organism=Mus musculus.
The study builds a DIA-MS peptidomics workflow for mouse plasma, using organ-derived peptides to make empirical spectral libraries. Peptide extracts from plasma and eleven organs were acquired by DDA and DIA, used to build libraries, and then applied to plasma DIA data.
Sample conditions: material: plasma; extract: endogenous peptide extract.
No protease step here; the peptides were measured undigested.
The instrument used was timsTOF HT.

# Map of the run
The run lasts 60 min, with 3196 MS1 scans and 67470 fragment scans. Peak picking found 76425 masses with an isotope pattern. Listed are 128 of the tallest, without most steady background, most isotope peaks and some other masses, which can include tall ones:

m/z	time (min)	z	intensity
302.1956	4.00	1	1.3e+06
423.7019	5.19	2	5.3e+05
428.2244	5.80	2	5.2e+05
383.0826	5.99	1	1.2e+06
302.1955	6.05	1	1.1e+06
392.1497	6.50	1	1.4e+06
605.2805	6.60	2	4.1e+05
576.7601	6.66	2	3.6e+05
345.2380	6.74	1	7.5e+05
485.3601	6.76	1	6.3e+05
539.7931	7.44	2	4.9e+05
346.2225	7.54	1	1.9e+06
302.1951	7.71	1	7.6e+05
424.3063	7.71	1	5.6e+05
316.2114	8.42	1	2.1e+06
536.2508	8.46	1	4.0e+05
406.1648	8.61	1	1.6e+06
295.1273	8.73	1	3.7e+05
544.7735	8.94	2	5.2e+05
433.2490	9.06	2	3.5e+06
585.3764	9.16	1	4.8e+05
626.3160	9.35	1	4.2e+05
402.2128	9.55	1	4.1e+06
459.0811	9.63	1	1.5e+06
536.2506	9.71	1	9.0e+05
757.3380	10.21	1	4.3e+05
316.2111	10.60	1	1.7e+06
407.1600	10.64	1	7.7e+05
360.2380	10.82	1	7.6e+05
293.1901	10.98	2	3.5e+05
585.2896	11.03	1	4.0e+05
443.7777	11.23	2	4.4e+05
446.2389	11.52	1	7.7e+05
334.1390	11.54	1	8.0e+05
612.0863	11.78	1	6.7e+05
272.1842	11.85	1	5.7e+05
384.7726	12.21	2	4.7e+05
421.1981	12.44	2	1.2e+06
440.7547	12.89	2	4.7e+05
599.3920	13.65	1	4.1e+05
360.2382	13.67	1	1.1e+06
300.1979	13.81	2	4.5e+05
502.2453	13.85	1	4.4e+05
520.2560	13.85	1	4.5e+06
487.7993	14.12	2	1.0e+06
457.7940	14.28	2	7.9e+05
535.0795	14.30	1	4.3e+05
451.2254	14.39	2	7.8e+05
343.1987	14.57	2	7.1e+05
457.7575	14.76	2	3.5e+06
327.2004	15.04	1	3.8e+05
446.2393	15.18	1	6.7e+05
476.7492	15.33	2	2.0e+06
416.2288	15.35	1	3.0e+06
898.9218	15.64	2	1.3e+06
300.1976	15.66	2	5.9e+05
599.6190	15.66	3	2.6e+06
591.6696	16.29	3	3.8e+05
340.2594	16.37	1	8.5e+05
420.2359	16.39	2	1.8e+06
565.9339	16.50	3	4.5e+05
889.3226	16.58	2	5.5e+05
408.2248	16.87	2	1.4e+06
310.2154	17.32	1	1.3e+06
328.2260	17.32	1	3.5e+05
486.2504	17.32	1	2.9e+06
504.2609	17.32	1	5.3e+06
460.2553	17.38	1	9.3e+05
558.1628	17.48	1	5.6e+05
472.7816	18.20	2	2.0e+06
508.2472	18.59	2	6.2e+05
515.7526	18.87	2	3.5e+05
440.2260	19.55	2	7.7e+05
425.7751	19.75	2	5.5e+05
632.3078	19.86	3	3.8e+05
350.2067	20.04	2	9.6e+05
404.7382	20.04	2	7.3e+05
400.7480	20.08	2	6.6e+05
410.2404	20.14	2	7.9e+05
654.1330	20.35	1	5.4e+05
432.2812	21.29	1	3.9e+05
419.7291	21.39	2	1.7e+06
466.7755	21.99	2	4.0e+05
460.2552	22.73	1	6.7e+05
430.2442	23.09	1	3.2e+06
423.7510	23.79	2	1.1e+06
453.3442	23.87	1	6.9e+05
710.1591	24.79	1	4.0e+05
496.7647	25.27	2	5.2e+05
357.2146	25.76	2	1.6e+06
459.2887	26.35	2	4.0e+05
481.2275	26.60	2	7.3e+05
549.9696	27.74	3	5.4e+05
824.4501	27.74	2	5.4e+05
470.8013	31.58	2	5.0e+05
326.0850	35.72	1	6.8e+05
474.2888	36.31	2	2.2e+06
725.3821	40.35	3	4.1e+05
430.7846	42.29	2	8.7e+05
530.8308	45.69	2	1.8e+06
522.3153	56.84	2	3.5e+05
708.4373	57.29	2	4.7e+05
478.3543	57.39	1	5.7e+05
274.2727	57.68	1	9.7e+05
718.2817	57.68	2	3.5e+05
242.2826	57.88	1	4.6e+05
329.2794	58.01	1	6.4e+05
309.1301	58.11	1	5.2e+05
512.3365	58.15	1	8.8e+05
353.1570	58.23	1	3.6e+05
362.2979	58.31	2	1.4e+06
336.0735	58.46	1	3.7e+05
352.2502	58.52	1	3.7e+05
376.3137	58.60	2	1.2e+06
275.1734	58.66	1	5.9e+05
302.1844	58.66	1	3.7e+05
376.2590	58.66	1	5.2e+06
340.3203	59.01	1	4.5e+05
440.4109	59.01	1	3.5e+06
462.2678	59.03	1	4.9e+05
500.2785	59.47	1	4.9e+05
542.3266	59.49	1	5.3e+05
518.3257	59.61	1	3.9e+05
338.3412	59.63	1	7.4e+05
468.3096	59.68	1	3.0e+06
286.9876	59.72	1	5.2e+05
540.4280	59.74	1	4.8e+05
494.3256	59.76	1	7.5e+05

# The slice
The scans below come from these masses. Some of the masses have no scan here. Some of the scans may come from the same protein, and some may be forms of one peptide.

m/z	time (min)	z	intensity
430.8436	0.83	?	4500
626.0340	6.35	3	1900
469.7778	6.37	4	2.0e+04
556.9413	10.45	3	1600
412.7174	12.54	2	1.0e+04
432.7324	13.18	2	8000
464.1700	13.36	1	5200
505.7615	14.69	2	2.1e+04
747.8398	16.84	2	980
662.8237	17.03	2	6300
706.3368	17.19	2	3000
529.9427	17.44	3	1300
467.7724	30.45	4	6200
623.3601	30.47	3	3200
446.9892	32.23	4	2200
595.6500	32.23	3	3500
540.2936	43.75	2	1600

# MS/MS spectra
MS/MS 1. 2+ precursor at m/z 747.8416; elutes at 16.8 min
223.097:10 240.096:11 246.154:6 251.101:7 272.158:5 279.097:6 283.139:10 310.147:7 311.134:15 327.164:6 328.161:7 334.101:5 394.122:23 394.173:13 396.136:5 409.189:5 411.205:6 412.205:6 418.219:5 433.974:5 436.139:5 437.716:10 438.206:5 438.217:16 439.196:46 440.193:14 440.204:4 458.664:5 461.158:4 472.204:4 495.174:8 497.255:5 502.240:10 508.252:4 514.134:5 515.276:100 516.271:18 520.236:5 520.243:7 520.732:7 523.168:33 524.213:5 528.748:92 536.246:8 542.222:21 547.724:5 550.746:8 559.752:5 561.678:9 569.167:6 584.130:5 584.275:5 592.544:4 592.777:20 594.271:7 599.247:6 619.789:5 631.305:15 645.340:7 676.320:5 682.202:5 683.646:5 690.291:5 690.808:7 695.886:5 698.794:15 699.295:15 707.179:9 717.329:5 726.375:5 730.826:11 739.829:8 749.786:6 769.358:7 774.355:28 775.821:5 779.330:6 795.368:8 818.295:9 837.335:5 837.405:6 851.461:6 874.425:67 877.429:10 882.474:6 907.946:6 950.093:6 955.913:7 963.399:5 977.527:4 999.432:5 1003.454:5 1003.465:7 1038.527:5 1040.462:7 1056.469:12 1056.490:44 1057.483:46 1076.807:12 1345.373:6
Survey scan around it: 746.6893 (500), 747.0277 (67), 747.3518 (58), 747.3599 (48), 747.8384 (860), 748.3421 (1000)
Possible sequences:
#1 [-17.0265]-QQAQPGQGSDPGRW, 0.99
Protein: Lysyl oxidase homolog 1 (Loxl1, P97873)
Interpreted peaks: y3 = 418.22, y4 = 515.28, y6 = 717.33, y7 = 774.36, y10 = 1056.49, y10 2+ = 528.75, y11 2+ = 592.78, b2 = 240.10, b3 = 311.13, b4 = 439.20, b5 = 536.25, y10-NH3 2+ = 520.24, y12-NH3 2+ = 619.79, b10-NH3 = 963.40, a3 = 283.14, a5 = 508.25, int QAQ = 328.16, int PGQGSD = 542.22

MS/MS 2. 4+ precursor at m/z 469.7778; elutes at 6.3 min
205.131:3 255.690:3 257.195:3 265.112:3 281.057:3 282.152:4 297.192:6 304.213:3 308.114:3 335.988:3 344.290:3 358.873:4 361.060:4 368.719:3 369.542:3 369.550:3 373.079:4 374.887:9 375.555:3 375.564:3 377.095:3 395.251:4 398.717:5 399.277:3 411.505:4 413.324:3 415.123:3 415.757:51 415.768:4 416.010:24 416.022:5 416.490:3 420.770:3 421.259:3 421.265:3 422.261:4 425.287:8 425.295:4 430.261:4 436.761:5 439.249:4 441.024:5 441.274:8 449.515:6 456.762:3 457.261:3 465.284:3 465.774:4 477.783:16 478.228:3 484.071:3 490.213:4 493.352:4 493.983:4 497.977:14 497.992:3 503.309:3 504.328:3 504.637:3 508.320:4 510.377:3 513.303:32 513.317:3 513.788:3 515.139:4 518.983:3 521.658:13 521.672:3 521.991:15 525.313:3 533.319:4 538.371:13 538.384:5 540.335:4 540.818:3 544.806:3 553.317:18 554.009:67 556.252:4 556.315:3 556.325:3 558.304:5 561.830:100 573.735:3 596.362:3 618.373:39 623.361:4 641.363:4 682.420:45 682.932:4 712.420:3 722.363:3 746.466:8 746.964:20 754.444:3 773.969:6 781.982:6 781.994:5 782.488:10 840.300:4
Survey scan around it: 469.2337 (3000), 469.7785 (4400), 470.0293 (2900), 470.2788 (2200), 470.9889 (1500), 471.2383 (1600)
Possible sequences:
#1 DTPAKKIPANKRVQGPR, 0.99
Protein: Periostin (Postn, Q62009)
Interpreted peaks: y5 = 556.33, y6 = 712.42, y8 2+ = 477.78, y9 2+ = 513.30, y10 2+ = 561.83, y10 3+ = 374.89, y11 2+ = 618.37, y12 2+ = 682.42, y13 2+ = 746.47, y13 3+ = 497.98, y14 2+ = 781.98, y14 3+ = 521.66, y15 3+ = 554.01, y15 4+ = 415.76, y16 4+ = 441.02, b6 = 641.36, b7 = 754.44, y10-NH3 2+ = 553.32, b6-H2O = 623.36, b7-H2O 2+ = 368.72, prec-H2O 4+ = 465.28, int PAK = 297.19, int PAKK = 425.29, int PAKKI = 538.37, y15 4+ M+1 = 416.01, y16 4+ M+1 = 441.27, y14 3+ M+1 = 521.99, y14 2+ M+1 = 782.49

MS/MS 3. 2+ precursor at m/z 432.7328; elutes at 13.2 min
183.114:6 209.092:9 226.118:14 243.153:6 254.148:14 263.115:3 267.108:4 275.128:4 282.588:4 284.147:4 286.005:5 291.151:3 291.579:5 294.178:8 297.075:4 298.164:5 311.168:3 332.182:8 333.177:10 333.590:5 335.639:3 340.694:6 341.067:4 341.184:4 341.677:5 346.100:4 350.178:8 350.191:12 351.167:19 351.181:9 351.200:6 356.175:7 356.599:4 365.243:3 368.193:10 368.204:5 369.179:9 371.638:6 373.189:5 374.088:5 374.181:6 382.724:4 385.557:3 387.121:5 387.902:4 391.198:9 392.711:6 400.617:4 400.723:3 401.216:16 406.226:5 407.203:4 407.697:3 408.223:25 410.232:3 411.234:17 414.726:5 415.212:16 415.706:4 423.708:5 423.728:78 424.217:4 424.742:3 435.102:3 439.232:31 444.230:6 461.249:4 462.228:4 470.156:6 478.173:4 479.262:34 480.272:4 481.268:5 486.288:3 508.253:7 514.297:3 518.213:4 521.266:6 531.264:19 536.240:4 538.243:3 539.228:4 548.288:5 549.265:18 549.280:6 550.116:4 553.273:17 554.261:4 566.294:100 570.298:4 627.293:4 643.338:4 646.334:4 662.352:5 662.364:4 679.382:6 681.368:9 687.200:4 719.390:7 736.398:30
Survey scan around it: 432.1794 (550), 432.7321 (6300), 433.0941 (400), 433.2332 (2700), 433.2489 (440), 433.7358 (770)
Possible sequences:
#1 QGISANKF, 0.99
Protein: Nuclear pore complex protein Nup93 (Nup93, Q8BJ71)
Interpreted peaks: y2 = 294.18, y3 = 408.22, y4 = 479.26, y5 = 566.29, y6 = 679.38, y7 = 736.40, b7 2+ = 350.19, y3-NH3 = 391.20, y4-H2O = 461.25, y4-NH3 = 462.23, y5-H2O = 548.29, y5-NH3 = 549.27, y6-NH3 = 662.35, b4-H2O = 368.19, b4-NH3 = 369.18, b5-H2O = 439.23, b6-H2O = 553.27, b6-NH3 = 554.26, b7-H2O = 681.37, b7-H2O 2+ = 341.18, b7-NH3 2+ = 341.68, prec-H2O 2+ = 423.73, prec-NH3 2+ = 424.22, int SANK = 401.22

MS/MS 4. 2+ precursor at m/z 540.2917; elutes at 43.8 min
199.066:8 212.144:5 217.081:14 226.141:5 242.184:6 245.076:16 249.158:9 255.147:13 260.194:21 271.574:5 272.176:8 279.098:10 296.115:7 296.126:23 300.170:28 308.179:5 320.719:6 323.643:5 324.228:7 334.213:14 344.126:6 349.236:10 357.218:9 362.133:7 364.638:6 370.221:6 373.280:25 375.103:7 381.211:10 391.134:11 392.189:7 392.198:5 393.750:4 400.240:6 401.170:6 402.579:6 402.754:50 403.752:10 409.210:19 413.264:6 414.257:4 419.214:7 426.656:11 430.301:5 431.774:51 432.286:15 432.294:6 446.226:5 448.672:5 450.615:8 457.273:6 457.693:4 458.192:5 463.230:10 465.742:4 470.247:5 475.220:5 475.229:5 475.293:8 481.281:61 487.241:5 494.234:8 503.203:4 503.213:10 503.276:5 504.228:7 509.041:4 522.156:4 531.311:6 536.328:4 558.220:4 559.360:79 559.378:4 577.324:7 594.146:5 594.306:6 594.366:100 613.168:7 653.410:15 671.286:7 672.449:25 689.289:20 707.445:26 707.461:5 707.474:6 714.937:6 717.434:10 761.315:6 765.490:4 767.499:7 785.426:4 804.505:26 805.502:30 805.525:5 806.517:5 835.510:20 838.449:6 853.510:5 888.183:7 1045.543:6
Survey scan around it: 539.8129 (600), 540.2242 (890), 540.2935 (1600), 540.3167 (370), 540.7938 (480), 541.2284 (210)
Possible sequences:
#1 EDYLWLKL, 0.99
Protein: Nuclear pore complex protein Nup93 (Nup93, Q8BJ71)
Interpreted peaks: y2 = 260.19, y3 = 373.28, y4 = 559.36, y5 = 672.45, y6 = 835.51, b2 = 245.08, y2-H2O = 242.18, b4-H2O = 503.21, b5-H2O = 689.29, b7-H2O 2+ = 465.74, a2 = 217.08

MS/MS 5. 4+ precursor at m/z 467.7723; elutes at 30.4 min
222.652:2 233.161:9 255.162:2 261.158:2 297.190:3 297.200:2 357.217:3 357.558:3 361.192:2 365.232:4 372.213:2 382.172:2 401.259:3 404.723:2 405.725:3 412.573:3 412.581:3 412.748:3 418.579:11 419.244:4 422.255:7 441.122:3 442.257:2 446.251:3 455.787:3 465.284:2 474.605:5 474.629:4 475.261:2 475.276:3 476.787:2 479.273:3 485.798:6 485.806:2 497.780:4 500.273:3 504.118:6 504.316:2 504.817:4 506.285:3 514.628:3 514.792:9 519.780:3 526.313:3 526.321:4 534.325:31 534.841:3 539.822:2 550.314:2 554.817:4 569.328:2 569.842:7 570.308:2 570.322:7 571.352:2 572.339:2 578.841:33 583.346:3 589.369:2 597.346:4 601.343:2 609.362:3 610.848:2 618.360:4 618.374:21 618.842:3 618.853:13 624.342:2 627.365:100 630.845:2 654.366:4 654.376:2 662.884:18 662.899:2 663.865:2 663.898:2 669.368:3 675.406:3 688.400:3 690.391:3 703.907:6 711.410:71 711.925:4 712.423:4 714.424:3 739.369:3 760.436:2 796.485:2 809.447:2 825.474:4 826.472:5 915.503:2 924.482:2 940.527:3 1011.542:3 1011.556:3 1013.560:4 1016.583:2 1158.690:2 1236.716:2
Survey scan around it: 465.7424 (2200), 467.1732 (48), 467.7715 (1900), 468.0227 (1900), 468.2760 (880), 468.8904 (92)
Possible sequences:
#1 SVFLPAPKANNVLRRW, 0.99
Protein: Vitamin K-dependent protein Z (Proz, Q9CQW3)
Interpreted peaks: y2 = 361.19, y5 2+ = 365.23, y6 2+ = 422.26, y7 2+ = 479.27, y8 2+ = 514.79, y9 2+ = 578.84, y10 2+ = 627.37, y10 3+ = 418.58, y11 2+ = 662.88, y11 3+ = 442.26, y12 2+ = 711.41, y12 3+ = 474.61, b11 2+ = 570.31, y3-NH3 = 500.27, y5-NH3 = 712.42, y6-NH3 = 826.47, y7-NH3 = 940.53, y8-NH3 = 1011.54, y8-NH3 2+ = 506.29, y9-NH3 2+ = 570.32, y10-NH3 = 1236.72, y10-NH3 2+ = 618.85, y11-NH3 2+ = 654.37, b6-H2O = 597.35, b12-H2O 2+ = 610.85, int FL = 261.16, int APK = 297.19, int PAPKA = 465.28

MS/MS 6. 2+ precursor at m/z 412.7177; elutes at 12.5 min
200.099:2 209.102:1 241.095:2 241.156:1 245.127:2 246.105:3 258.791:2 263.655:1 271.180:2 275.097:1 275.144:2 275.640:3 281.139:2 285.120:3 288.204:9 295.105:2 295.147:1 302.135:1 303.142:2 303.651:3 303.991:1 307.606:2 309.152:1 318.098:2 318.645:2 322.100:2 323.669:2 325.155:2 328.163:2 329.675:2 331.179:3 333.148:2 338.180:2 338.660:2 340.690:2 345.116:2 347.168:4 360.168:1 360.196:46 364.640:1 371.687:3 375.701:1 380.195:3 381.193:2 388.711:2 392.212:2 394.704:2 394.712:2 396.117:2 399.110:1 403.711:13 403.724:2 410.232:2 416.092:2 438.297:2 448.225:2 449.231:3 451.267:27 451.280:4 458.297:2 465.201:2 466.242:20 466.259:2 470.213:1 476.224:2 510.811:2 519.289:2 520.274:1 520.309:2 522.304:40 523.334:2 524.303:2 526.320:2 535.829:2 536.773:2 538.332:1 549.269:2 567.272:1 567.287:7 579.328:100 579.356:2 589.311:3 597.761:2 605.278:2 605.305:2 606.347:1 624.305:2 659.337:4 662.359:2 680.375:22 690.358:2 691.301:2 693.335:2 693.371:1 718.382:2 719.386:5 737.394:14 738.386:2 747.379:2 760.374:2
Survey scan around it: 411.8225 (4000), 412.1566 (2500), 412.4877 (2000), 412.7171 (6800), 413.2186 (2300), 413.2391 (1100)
Possible sequences:
#1 SGTGAYRL, 0.99
Protein: Integrator complex subunit 5 (Ints5, Q8CHT3)
Interpreted peaks: y2 = 288.20, y3 = 451.27, y4 = 522.30, y5 = 579.33, y6 = 680.38, y6 2+ = 340.69, y7 = 737.39, b3 = 246.11, b7 = 693.34, b7 2+ = 347.17, y2-NH3 = 271.18, y6-H2O = 662.36, y7-H2O = 719.39, y7-H2O 2+ = 360.20, b4-H2O = 285.12, b7-NH3 2+ = 338.66, prec-H2O 2+ = 403.71

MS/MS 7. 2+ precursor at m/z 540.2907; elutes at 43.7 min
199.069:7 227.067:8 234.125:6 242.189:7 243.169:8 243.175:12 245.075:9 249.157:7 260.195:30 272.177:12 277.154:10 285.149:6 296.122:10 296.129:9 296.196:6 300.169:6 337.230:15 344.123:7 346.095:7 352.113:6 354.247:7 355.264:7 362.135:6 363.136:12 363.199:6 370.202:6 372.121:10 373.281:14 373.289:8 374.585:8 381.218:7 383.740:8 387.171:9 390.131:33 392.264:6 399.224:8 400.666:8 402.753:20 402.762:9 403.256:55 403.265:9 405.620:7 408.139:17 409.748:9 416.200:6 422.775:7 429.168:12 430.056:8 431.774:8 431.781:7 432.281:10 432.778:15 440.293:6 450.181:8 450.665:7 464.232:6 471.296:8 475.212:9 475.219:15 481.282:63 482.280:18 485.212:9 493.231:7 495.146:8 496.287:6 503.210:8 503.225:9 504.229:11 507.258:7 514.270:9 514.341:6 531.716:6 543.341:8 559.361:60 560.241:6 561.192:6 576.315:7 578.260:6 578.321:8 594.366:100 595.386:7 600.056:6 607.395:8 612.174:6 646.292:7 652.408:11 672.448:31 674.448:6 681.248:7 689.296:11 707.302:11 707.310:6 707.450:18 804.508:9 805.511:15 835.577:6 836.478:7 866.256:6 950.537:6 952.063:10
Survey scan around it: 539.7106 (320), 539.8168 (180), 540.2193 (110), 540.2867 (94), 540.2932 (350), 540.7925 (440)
Same precursor as scan 4 and at about the same time. The peaks in common include scan 4's b2, y2, y3, y4 and y5.
Possible sequences:
#1 EDYLWLKL, 0.99
Protein: Nuclear pore complex protein Nup93 (Nup93, Q8BJ71)
Interpreted peaks: y2 = 260.20, y3 = 373.28, y4 = 559.36, y5 = 672.45, y7 = 950.54, b2 = 245.08, b3 = 408.14, b5 = 707.30, y2-NH3 = 243.17, y6-NH3 2+ = 409.75, b2-H2O = 227.07, b3-H2O = 390.13, b4-H2O = 503.21, b5-H2O = 689.30, int YLWL = 576.32, int DYLW = 578.26

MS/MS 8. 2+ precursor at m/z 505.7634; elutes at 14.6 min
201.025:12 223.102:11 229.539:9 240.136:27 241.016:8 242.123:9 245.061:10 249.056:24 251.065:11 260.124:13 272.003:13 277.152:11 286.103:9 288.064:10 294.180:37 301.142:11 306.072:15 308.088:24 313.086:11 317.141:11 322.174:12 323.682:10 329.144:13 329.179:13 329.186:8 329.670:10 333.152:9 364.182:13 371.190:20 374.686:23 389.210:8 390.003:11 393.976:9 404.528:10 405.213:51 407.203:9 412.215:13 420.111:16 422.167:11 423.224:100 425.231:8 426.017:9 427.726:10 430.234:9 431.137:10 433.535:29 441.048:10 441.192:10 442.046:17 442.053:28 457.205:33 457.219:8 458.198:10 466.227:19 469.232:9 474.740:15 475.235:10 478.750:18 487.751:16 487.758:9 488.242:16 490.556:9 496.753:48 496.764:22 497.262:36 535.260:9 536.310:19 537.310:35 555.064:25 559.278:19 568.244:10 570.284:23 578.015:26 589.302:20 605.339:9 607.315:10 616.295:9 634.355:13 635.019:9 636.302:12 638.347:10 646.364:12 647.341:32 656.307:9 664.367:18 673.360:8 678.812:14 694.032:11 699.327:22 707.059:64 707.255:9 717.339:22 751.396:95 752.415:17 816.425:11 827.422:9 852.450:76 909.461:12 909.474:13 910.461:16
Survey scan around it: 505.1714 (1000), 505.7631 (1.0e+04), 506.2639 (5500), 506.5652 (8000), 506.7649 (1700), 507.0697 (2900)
Possible sequences:
#1 TGTSQIEKF, 0.99
Protein: Nuclear receptor subfamily 2 group C member 2 (Nr2c2, P49117)
Interpreted peaks: y2 = 294.18, y3 = 423.22, y4 = 536.31, y5 = 664.37, y6 = 751.40, y7 = 852.45, y8 = 909.46, b3 = 260.12, b7 = 717.34, y2-NH3 = 277.15, y3-H2O = 405.21, y5-H2O = 646.36, y5-NH3 = 647.34, y5-H2O 2+ = 323.68, b4-H2O = 329.14, b5-H2O = 457.21, b6-H2O = 570.28, b7-H2O = 699.33, b8-H2O = 827.42, prec-H2O 2+ = 496.75, int QIE = 371.19

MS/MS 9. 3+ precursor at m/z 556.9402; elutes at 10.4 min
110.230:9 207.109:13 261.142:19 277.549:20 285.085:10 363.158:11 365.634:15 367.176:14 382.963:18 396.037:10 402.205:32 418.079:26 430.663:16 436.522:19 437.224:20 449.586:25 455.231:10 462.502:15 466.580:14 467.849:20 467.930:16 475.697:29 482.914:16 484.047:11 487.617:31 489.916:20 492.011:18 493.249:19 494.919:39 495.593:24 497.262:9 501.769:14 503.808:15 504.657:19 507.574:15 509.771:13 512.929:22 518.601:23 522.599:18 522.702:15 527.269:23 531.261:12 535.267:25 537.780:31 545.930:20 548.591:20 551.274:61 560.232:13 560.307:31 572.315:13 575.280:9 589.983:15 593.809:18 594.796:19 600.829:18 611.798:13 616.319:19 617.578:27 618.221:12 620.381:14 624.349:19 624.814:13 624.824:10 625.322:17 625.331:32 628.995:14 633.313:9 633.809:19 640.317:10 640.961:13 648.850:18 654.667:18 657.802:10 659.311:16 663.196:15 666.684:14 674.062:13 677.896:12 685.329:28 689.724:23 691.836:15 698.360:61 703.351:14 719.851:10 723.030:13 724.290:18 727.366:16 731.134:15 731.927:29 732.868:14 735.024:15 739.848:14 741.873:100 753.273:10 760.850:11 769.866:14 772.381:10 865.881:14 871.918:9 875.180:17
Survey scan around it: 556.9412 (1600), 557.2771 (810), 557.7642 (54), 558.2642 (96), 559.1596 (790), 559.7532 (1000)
Possible sequences: none found

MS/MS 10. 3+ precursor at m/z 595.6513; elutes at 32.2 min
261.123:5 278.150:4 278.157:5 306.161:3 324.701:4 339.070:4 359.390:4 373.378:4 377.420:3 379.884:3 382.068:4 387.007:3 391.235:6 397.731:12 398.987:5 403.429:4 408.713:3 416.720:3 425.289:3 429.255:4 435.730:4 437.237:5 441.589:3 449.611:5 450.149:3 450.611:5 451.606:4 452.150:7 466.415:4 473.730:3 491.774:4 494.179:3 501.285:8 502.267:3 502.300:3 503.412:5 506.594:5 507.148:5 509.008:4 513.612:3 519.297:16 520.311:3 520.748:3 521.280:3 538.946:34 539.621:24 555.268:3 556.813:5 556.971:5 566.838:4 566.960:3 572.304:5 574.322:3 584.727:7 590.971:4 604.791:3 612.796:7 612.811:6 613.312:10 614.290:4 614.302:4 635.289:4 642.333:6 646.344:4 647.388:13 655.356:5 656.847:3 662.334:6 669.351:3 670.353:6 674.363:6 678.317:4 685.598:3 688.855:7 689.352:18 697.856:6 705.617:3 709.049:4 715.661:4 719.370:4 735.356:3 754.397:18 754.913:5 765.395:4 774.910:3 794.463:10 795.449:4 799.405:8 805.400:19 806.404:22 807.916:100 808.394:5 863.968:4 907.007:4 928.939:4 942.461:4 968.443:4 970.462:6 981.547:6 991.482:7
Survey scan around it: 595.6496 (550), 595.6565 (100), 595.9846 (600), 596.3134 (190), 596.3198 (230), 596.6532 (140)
Possible sequences:
#1 AVPRYSMWFKQIMK, 0.99
Protein: Vitamin K-dependent protein Z (Proz, Q9CQW3)
Interpreted peaks: y2 = 278.15, y3 = 391.24, y4 = 519.30, y5 = 647.39, y6 = 794.46, y6 2+ = 397.73, y11 3+ = 506.59, y12 2+ = 807.92, y12 3+ = 538.95, b6 = 674.36, b7 = 805.40, b8 = 991.48, b11 2+ = 697.86, b12 2+ = 754.40, y2-NH3 = 261.12, y4-H2O = 501.29, y4-NH3 = 502.27, y12-NH3 2+ = 799.41, b11-H2O 2+ = 688.86, b11-NH3 2+ = 689.35

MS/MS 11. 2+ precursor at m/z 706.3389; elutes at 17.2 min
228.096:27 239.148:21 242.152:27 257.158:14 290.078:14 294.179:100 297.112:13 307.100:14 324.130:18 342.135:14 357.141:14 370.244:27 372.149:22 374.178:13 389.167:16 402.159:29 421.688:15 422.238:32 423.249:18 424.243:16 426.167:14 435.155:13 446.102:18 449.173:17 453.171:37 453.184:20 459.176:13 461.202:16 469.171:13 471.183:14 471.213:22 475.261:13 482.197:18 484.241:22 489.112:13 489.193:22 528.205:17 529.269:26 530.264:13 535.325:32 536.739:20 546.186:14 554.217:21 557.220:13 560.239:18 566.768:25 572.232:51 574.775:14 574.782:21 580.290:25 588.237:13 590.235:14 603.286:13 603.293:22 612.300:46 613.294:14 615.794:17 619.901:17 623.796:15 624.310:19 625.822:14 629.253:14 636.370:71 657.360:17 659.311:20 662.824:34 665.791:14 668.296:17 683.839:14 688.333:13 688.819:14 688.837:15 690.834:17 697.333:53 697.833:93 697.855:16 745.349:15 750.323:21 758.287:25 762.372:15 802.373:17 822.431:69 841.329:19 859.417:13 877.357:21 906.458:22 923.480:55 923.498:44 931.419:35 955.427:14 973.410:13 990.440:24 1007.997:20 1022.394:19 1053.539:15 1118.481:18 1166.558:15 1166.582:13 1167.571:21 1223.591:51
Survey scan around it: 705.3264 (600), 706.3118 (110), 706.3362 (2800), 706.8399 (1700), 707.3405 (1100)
Possible sequences:
#1 STGGGETGETLQKF, 0.99
Protein: Periostin (Postn, Q62009)
Interpreted peaks: y2 = 294.18, y3 = 422.24, y4 = 535.33, y5 = 636.37, y7 = 822.43, y8 = 923.48, y11 = 1166.56, y12 = 1223.59, y12 2+ = 612.30, y13 2+ = 662.82, b6 = 489.19, b7 = 590.24, b10 = 877.36, b11 = 990.44, b12 = 1118.48, b13 2+ = 623.80, y8-NH3 = 906.46, y11-H2O 2+ = 574.78, y12-H2O 2+ = 603.29, b3-H2O = 228.10, b5-H2O = 342.14, b6-H2O = 471.18, b7-H2O = 572.23, b8-H2O = 629.25, b9-H2O = 758.29, prec-H2O 2+ = 697.33, prec-NH3 2+ = 697.83, int QK = 257.16, int LQK = 370.24, int TGET = 389.17, y11 M+1 = 1167.57

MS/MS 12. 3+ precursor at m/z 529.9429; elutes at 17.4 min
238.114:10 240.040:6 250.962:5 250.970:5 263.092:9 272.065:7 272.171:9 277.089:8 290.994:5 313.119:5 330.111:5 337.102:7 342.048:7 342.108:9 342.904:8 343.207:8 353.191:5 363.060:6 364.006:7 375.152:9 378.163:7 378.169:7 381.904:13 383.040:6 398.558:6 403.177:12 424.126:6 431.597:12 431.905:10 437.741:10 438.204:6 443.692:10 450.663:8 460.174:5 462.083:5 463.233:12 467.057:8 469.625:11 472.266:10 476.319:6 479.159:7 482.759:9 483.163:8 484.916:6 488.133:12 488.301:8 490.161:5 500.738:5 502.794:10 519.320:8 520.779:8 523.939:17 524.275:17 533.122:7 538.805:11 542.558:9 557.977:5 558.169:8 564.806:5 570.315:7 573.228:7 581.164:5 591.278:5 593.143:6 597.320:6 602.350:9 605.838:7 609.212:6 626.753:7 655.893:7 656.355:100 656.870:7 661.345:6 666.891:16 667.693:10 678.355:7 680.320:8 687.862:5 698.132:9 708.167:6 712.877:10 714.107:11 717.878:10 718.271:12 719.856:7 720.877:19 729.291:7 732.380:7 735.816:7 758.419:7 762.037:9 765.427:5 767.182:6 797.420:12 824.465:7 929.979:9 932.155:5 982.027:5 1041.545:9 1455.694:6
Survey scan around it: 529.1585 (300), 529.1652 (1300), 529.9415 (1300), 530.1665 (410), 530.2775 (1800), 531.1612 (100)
Possible sequences:
#1 FETAVSRPGLEEPR, 0.99
Protein: H-2 class I histocompatibility antigen, D-B alpha chain (H2-D1, P01899)
Interpreted peaks: y2 = 272.17, y7 = 797.42, y9 2+ = 520.78, y10 2+ = 570.32, y11 2+ = 605.84, y12 2+ = 656.36, y13 2+ = 720.88, b3 = 378.17, y11-NH3 2+ = 597.32, b10-NH3 = 1041.55, prec-H2O 3+ = 523.94, prec-NH3 3+ = 524.28, int VSR = 343.21

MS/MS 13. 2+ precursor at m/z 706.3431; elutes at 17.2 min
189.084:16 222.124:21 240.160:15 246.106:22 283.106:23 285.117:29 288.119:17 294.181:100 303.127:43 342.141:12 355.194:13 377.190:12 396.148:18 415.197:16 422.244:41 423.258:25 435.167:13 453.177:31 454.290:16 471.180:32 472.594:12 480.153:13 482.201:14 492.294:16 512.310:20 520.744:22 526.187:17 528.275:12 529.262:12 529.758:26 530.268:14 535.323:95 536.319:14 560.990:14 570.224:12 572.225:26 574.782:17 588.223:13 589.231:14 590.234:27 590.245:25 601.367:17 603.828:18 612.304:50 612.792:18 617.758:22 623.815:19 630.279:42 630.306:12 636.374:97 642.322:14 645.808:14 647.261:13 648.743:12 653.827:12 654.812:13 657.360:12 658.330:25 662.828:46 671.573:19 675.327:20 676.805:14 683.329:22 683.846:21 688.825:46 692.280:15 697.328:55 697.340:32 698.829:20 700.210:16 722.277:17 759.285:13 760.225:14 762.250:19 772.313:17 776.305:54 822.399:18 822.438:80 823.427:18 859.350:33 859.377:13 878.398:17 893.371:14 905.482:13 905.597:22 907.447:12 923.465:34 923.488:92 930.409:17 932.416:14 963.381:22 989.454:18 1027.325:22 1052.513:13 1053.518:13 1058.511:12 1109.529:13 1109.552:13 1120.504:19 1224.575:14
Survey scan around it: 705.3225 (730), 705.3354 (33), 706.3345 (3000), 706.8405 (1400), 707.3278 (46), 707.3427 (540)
Same precursor as scan 11 and at about the same time. The peaks in common include scan 11's y2, y3, y4, y5, y7, y8, y12 2+ and y13 2+.
Possible sequences:
#1 STGGGETGETLQKF, 0.99
Protein: Periostin (Postn, Q62009)
Interpreted peaks: y2 = 294.18, y3 = 422.24, y4 = 535.32, y5 = 636.37, y7 = 822.44, y8 = 923.49, y9 = 1052.51, y10 = 1109.55, y12 2+ = 612.30, y13 2+ = 662.83, b2 = 189.08, b3 = 246.11, b4 = 303.13, b7 = 590.25, b8 = 647.26, b9 = 776.31, y8-H2O = 905.48, y11-H2O 2+ = 574.78, y13-H2O 2+ = 653.83, b4-H2O = 285.12, b5-H2O = 342.14, b6-H2O = 471.18, b7-H2O = 572.23, b10-H2O = 859.35, prec-H2O 2+ = 697.33, int GET = 288.12, y9 M+1 = 1053.52

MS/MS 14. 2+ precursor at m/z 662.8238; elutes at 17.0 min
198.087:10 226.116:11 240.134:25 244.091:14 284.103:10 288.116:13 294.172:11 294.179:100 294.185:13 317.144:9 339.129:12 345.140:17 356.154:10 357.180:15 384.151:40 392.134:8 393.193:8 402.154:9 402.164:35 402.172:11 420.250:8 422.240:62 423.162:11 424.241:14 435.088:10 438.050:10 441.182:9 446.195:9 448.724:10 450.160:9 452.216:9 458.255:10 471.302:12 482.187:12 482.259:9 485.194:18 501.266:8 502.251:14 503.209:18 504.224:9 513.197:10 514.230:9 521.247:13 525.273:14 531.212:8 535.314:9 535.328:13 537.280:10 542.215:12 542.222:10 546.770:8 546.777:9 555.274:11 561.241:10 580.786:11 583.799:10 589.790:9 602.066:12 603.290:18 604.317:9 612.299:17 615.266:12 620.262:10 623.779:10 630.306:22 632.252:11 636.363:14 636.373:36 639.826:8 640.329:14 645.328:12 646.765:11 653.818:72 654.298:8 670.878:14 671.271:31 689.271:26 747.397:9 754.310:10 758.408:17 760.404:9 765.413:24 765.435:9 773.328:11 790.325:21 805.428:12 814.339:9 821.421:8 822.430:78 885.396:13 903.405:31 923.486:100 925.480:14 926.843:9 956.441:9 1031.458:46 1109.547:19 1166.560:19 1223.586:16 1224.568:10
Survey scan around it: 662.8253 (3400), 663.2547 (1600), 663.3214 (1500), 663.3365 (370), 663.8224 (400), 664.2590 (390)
Compared with scan 11, the neutral mass is about 87.03 Da lighter. Recurring here: that scan's y3, y4, y5, y7, y8, y11, y12 and y12 2+. Shifted by that mass: that scan's b6 to 402.16 (b5 here), b7 to 503.21 (b6 here), b10 to 790.33 (b9 here), b11 to 903.41 (b10 here), b12 to 1031.46 (b11 here).
Possible sequences:
#1 TGGGETGETLQKF, 0.99
Protein: Periostin (Postn, Q62009)
Interpreted peaks: y2 = 294.18, y3 = 422.24, y4 = 535.33, y5 = 636.37, y6 = 765.41, y7 = 822.43, y8 = 923.49, y10 = 1109.55, y10 2+ = 555.27, y11 = 1166.56, y11 2+ = 583.80, y12 = 1223.59, y12 2+ = 612.30, b5 = 402.16, b6 = 503.21, b8 = 689.27, b9 = 790.33, b10 = 903.41, b11 = 1031.46, y6-H2O = 747.40, y10-NH3 2+ = 546.77, y12-H2O 2+ = 603.29, b3-H2O = 198.09, b5-H2O = 384.15, b6-H2O = 485.19, b7-H2O = 542.22, b8-H2O = 671.27, b10-H2O = 885.40, prec-H2O 2+ = 653.82, prec-NH3 2+ = 654.30, int GGE = 244.09, int GGET = 345.14

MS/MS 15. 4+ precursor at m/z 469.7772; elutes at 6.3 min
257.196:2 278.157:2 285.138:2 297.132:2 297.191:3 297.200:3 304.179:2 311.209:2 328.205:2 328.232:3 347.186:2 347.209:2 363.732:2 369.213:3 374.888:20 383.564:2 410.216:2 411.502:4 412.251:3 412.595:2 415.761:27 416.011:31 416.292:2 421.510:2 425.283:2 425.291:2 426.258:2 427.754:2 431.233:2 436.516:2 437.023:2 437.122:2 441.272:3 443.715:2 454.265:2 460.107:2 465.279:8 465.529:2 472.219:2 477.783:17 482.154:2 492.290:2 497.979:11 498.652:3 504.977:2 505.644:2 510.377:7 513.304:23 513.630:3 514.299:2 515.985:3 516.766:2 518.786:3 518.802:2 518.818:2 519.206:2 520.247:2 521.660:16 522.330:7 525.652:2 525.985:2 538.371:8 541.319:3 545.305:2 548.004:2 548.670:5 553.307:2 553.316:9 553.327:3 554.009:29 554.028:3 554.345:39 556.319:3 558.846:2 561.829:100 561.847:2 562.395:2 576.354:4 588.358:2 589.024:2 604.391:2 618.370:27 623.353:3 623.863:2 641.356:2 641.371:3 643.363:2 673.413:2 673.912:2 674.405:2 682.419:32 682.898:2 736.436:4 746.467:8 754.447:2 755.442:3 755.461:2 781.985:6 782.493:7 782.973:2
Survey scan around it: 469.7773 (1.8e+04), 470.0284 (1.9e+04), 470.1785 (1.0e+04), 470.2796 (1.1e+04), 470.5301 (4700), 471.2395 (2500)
Same precursor as scan 2 and at about the same time. The peaks in common include scan 2's y11 2+, y12 2+, y13 2+, y13 3+, y14 2+, y14 3+, y15 3+ and y15 4+.
Possible sequences:
#1 DTPAKKIPANKRVQGPR, 0.99
Protein: Periostin (Postn, Q62009)
Interpreted peaks: y5 = 556.32, y8 2+ = 477.78, y9 2+ = 513.30, y10 2+ = 561.83, y10 3+ = 374.89, y11 2+ = 618.37, y12 2+ = 682.42, y13 2+ = 746.47, y13 3+ = 497.98, y14 2+ = 781.99, y14 3+ = 521.66, y15 3+ = 554.01, y15 4+ = 415.76, b6 = 641.36, b7 = 754.45, b8 2+ = 426.26, y7-NH3 2+ = 412.25, y10-NH3 2+ = 553.32, y12-NH3 2+ = 673.91, b6-H2O = 623.35, b7-H2O = 736.44, b7-NH3 2+ = 369.21, prec-H2O 4+ = 465.28, int KK = 257.20, int PAK = 297.19, int AKK = 328.23, int PAKK = 425.29, int PAKKI = 538.37, y15 4+ M+1 = 416.01, prec-H2O 4+ M+1 = 465.53, y15 3+ M+1 = 554.35, y14 2+ M+1 = 782.49

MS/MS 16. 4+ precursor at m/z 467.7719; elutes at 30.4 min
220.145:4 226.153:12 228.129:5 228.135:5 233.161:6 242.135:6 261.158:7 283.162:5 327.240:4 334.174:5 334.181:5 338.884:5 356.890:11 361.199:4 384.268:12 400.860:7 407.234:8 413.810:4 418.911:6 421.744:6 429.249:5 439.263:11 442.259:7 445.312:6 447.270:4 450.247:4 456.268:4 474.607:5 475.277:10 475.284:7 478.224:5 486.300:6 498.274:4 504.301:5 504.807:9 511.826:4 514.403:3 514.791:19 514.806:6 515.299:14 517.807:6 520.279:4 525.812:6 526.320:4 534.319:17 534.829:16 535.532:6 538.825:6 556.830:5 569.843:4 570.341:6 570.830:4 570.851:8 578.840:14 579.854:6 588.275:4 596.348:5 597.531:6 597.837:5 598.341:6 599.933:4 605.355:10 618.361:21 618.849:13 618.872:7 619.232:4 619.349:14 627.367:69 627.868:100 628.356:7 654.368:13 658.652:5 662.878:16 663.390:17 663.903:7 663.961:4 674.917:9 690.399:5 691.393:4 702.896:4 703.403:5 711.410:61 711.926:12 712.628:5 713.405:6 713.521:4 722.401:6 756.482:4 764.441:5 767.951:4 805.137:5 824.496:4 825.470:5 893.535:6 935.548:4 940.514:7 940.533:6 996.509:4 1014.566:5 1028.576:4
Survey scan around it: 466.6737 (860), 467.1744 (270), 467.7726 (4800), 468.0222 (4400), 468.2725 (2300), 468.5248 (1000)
The same precursor as scan 5 and at about the same time. The peaks in common include scan 5's y2, y8 2+, y9 2+, y10 2+, y11 2+, y11 3+, y12 2+ and y12 3+.
Possible sequences:
#1 SVFLPAPKANNVLRRW, 0.99
Protein: Vitamin K-dependent protein Z (Proz, Q9CQW3)
Interpreted peaks: y2 = 361.20, y8 = 1028.58, y8 2+ = 514.79, y9 2+ = 578.84, y10 2+ = 627.37, y11 2+ = 662.88, y11 3+ = 442.26, y12 2+ = 711.41, y12 3+ = 474.61, y13 2+ = 767.95, b3 = 334.17, b9 2+ = 456.27, y7-NH3 = 940.51, y10-NH3 2+ = 618.85, y11-NH3 2+ = 654.37, y12-NH3 2+ = 702.90, b4-H2O = 429.25, b9-H2O = 893.54, b9-H2O 2+ = 447.27, y10-NH3 2+ M+1 = 619.35, y10 2+ M+1 = 627.87, y12-NH3 2+ M+1 = 703.40

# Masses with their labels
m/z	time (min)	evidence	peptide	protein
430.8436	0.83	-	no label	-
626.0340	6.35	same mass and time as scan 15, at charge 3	DTPAKKIPANKRVQGPR	Postn
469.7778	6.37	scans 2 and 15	DTPAKKIPANKRVQGPR	Postn
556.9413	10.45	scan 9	no label	-
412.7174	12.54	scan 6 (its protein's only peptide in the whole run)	SGTGAYRL	Ints5 (rests on one peptide)
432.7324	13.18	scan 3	QGISANKF	Nup93
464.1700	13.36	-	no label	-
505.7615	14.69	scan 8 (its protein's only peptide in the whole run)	TGTSQIEKF	Nr2c2 (rests on one peptide)
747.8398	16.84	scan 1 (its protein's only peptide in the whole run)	[-17.0265]-QQAQPGQGSDPGRW	Loxl1 (rests on one peptide)
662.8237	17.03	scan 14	TGGGETGETLQKF	Postn
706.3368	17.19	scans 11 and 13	STGGGETGETLQKF	Postn
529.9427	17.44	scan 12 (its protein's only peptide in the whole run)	FETAVSRPGLEEPR	H2-D1 (rests on one peptide)
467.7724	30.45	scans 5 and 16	SVFLPAPKANNVLRRW	Proz
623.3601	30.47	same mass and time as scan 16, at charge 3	SVFLPAPKANNVLRRW	Proz
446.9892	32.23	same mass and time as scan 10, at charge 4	AVPRYSMWFKQIMK	Proz
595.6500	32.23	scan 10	AVPRYSMWFKQIMK	Proz
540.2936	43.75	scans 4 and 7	EDYLWLKL	Nup93

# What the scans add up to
- Scans 2, 11, 13, 14 and 15: 3 peptides of Periostin (Postn, Q62009). These scans cover residues 768-781 and 813-829 of its 838 residues.
- Scans 3, 4 and 7: 2 peptides of Nuclear pore complex protein Nup93 (Nup93, Q8BJ71). These scans cover residues 411-418 and 677-684 of its 819 residues.
- Scans 5, 10 and 16: 2 peptides of Vitamin K-dependent protein Z (Proz, Q9CQW3). These scans cover residues 23-38 and 386-399 of its 399 residues.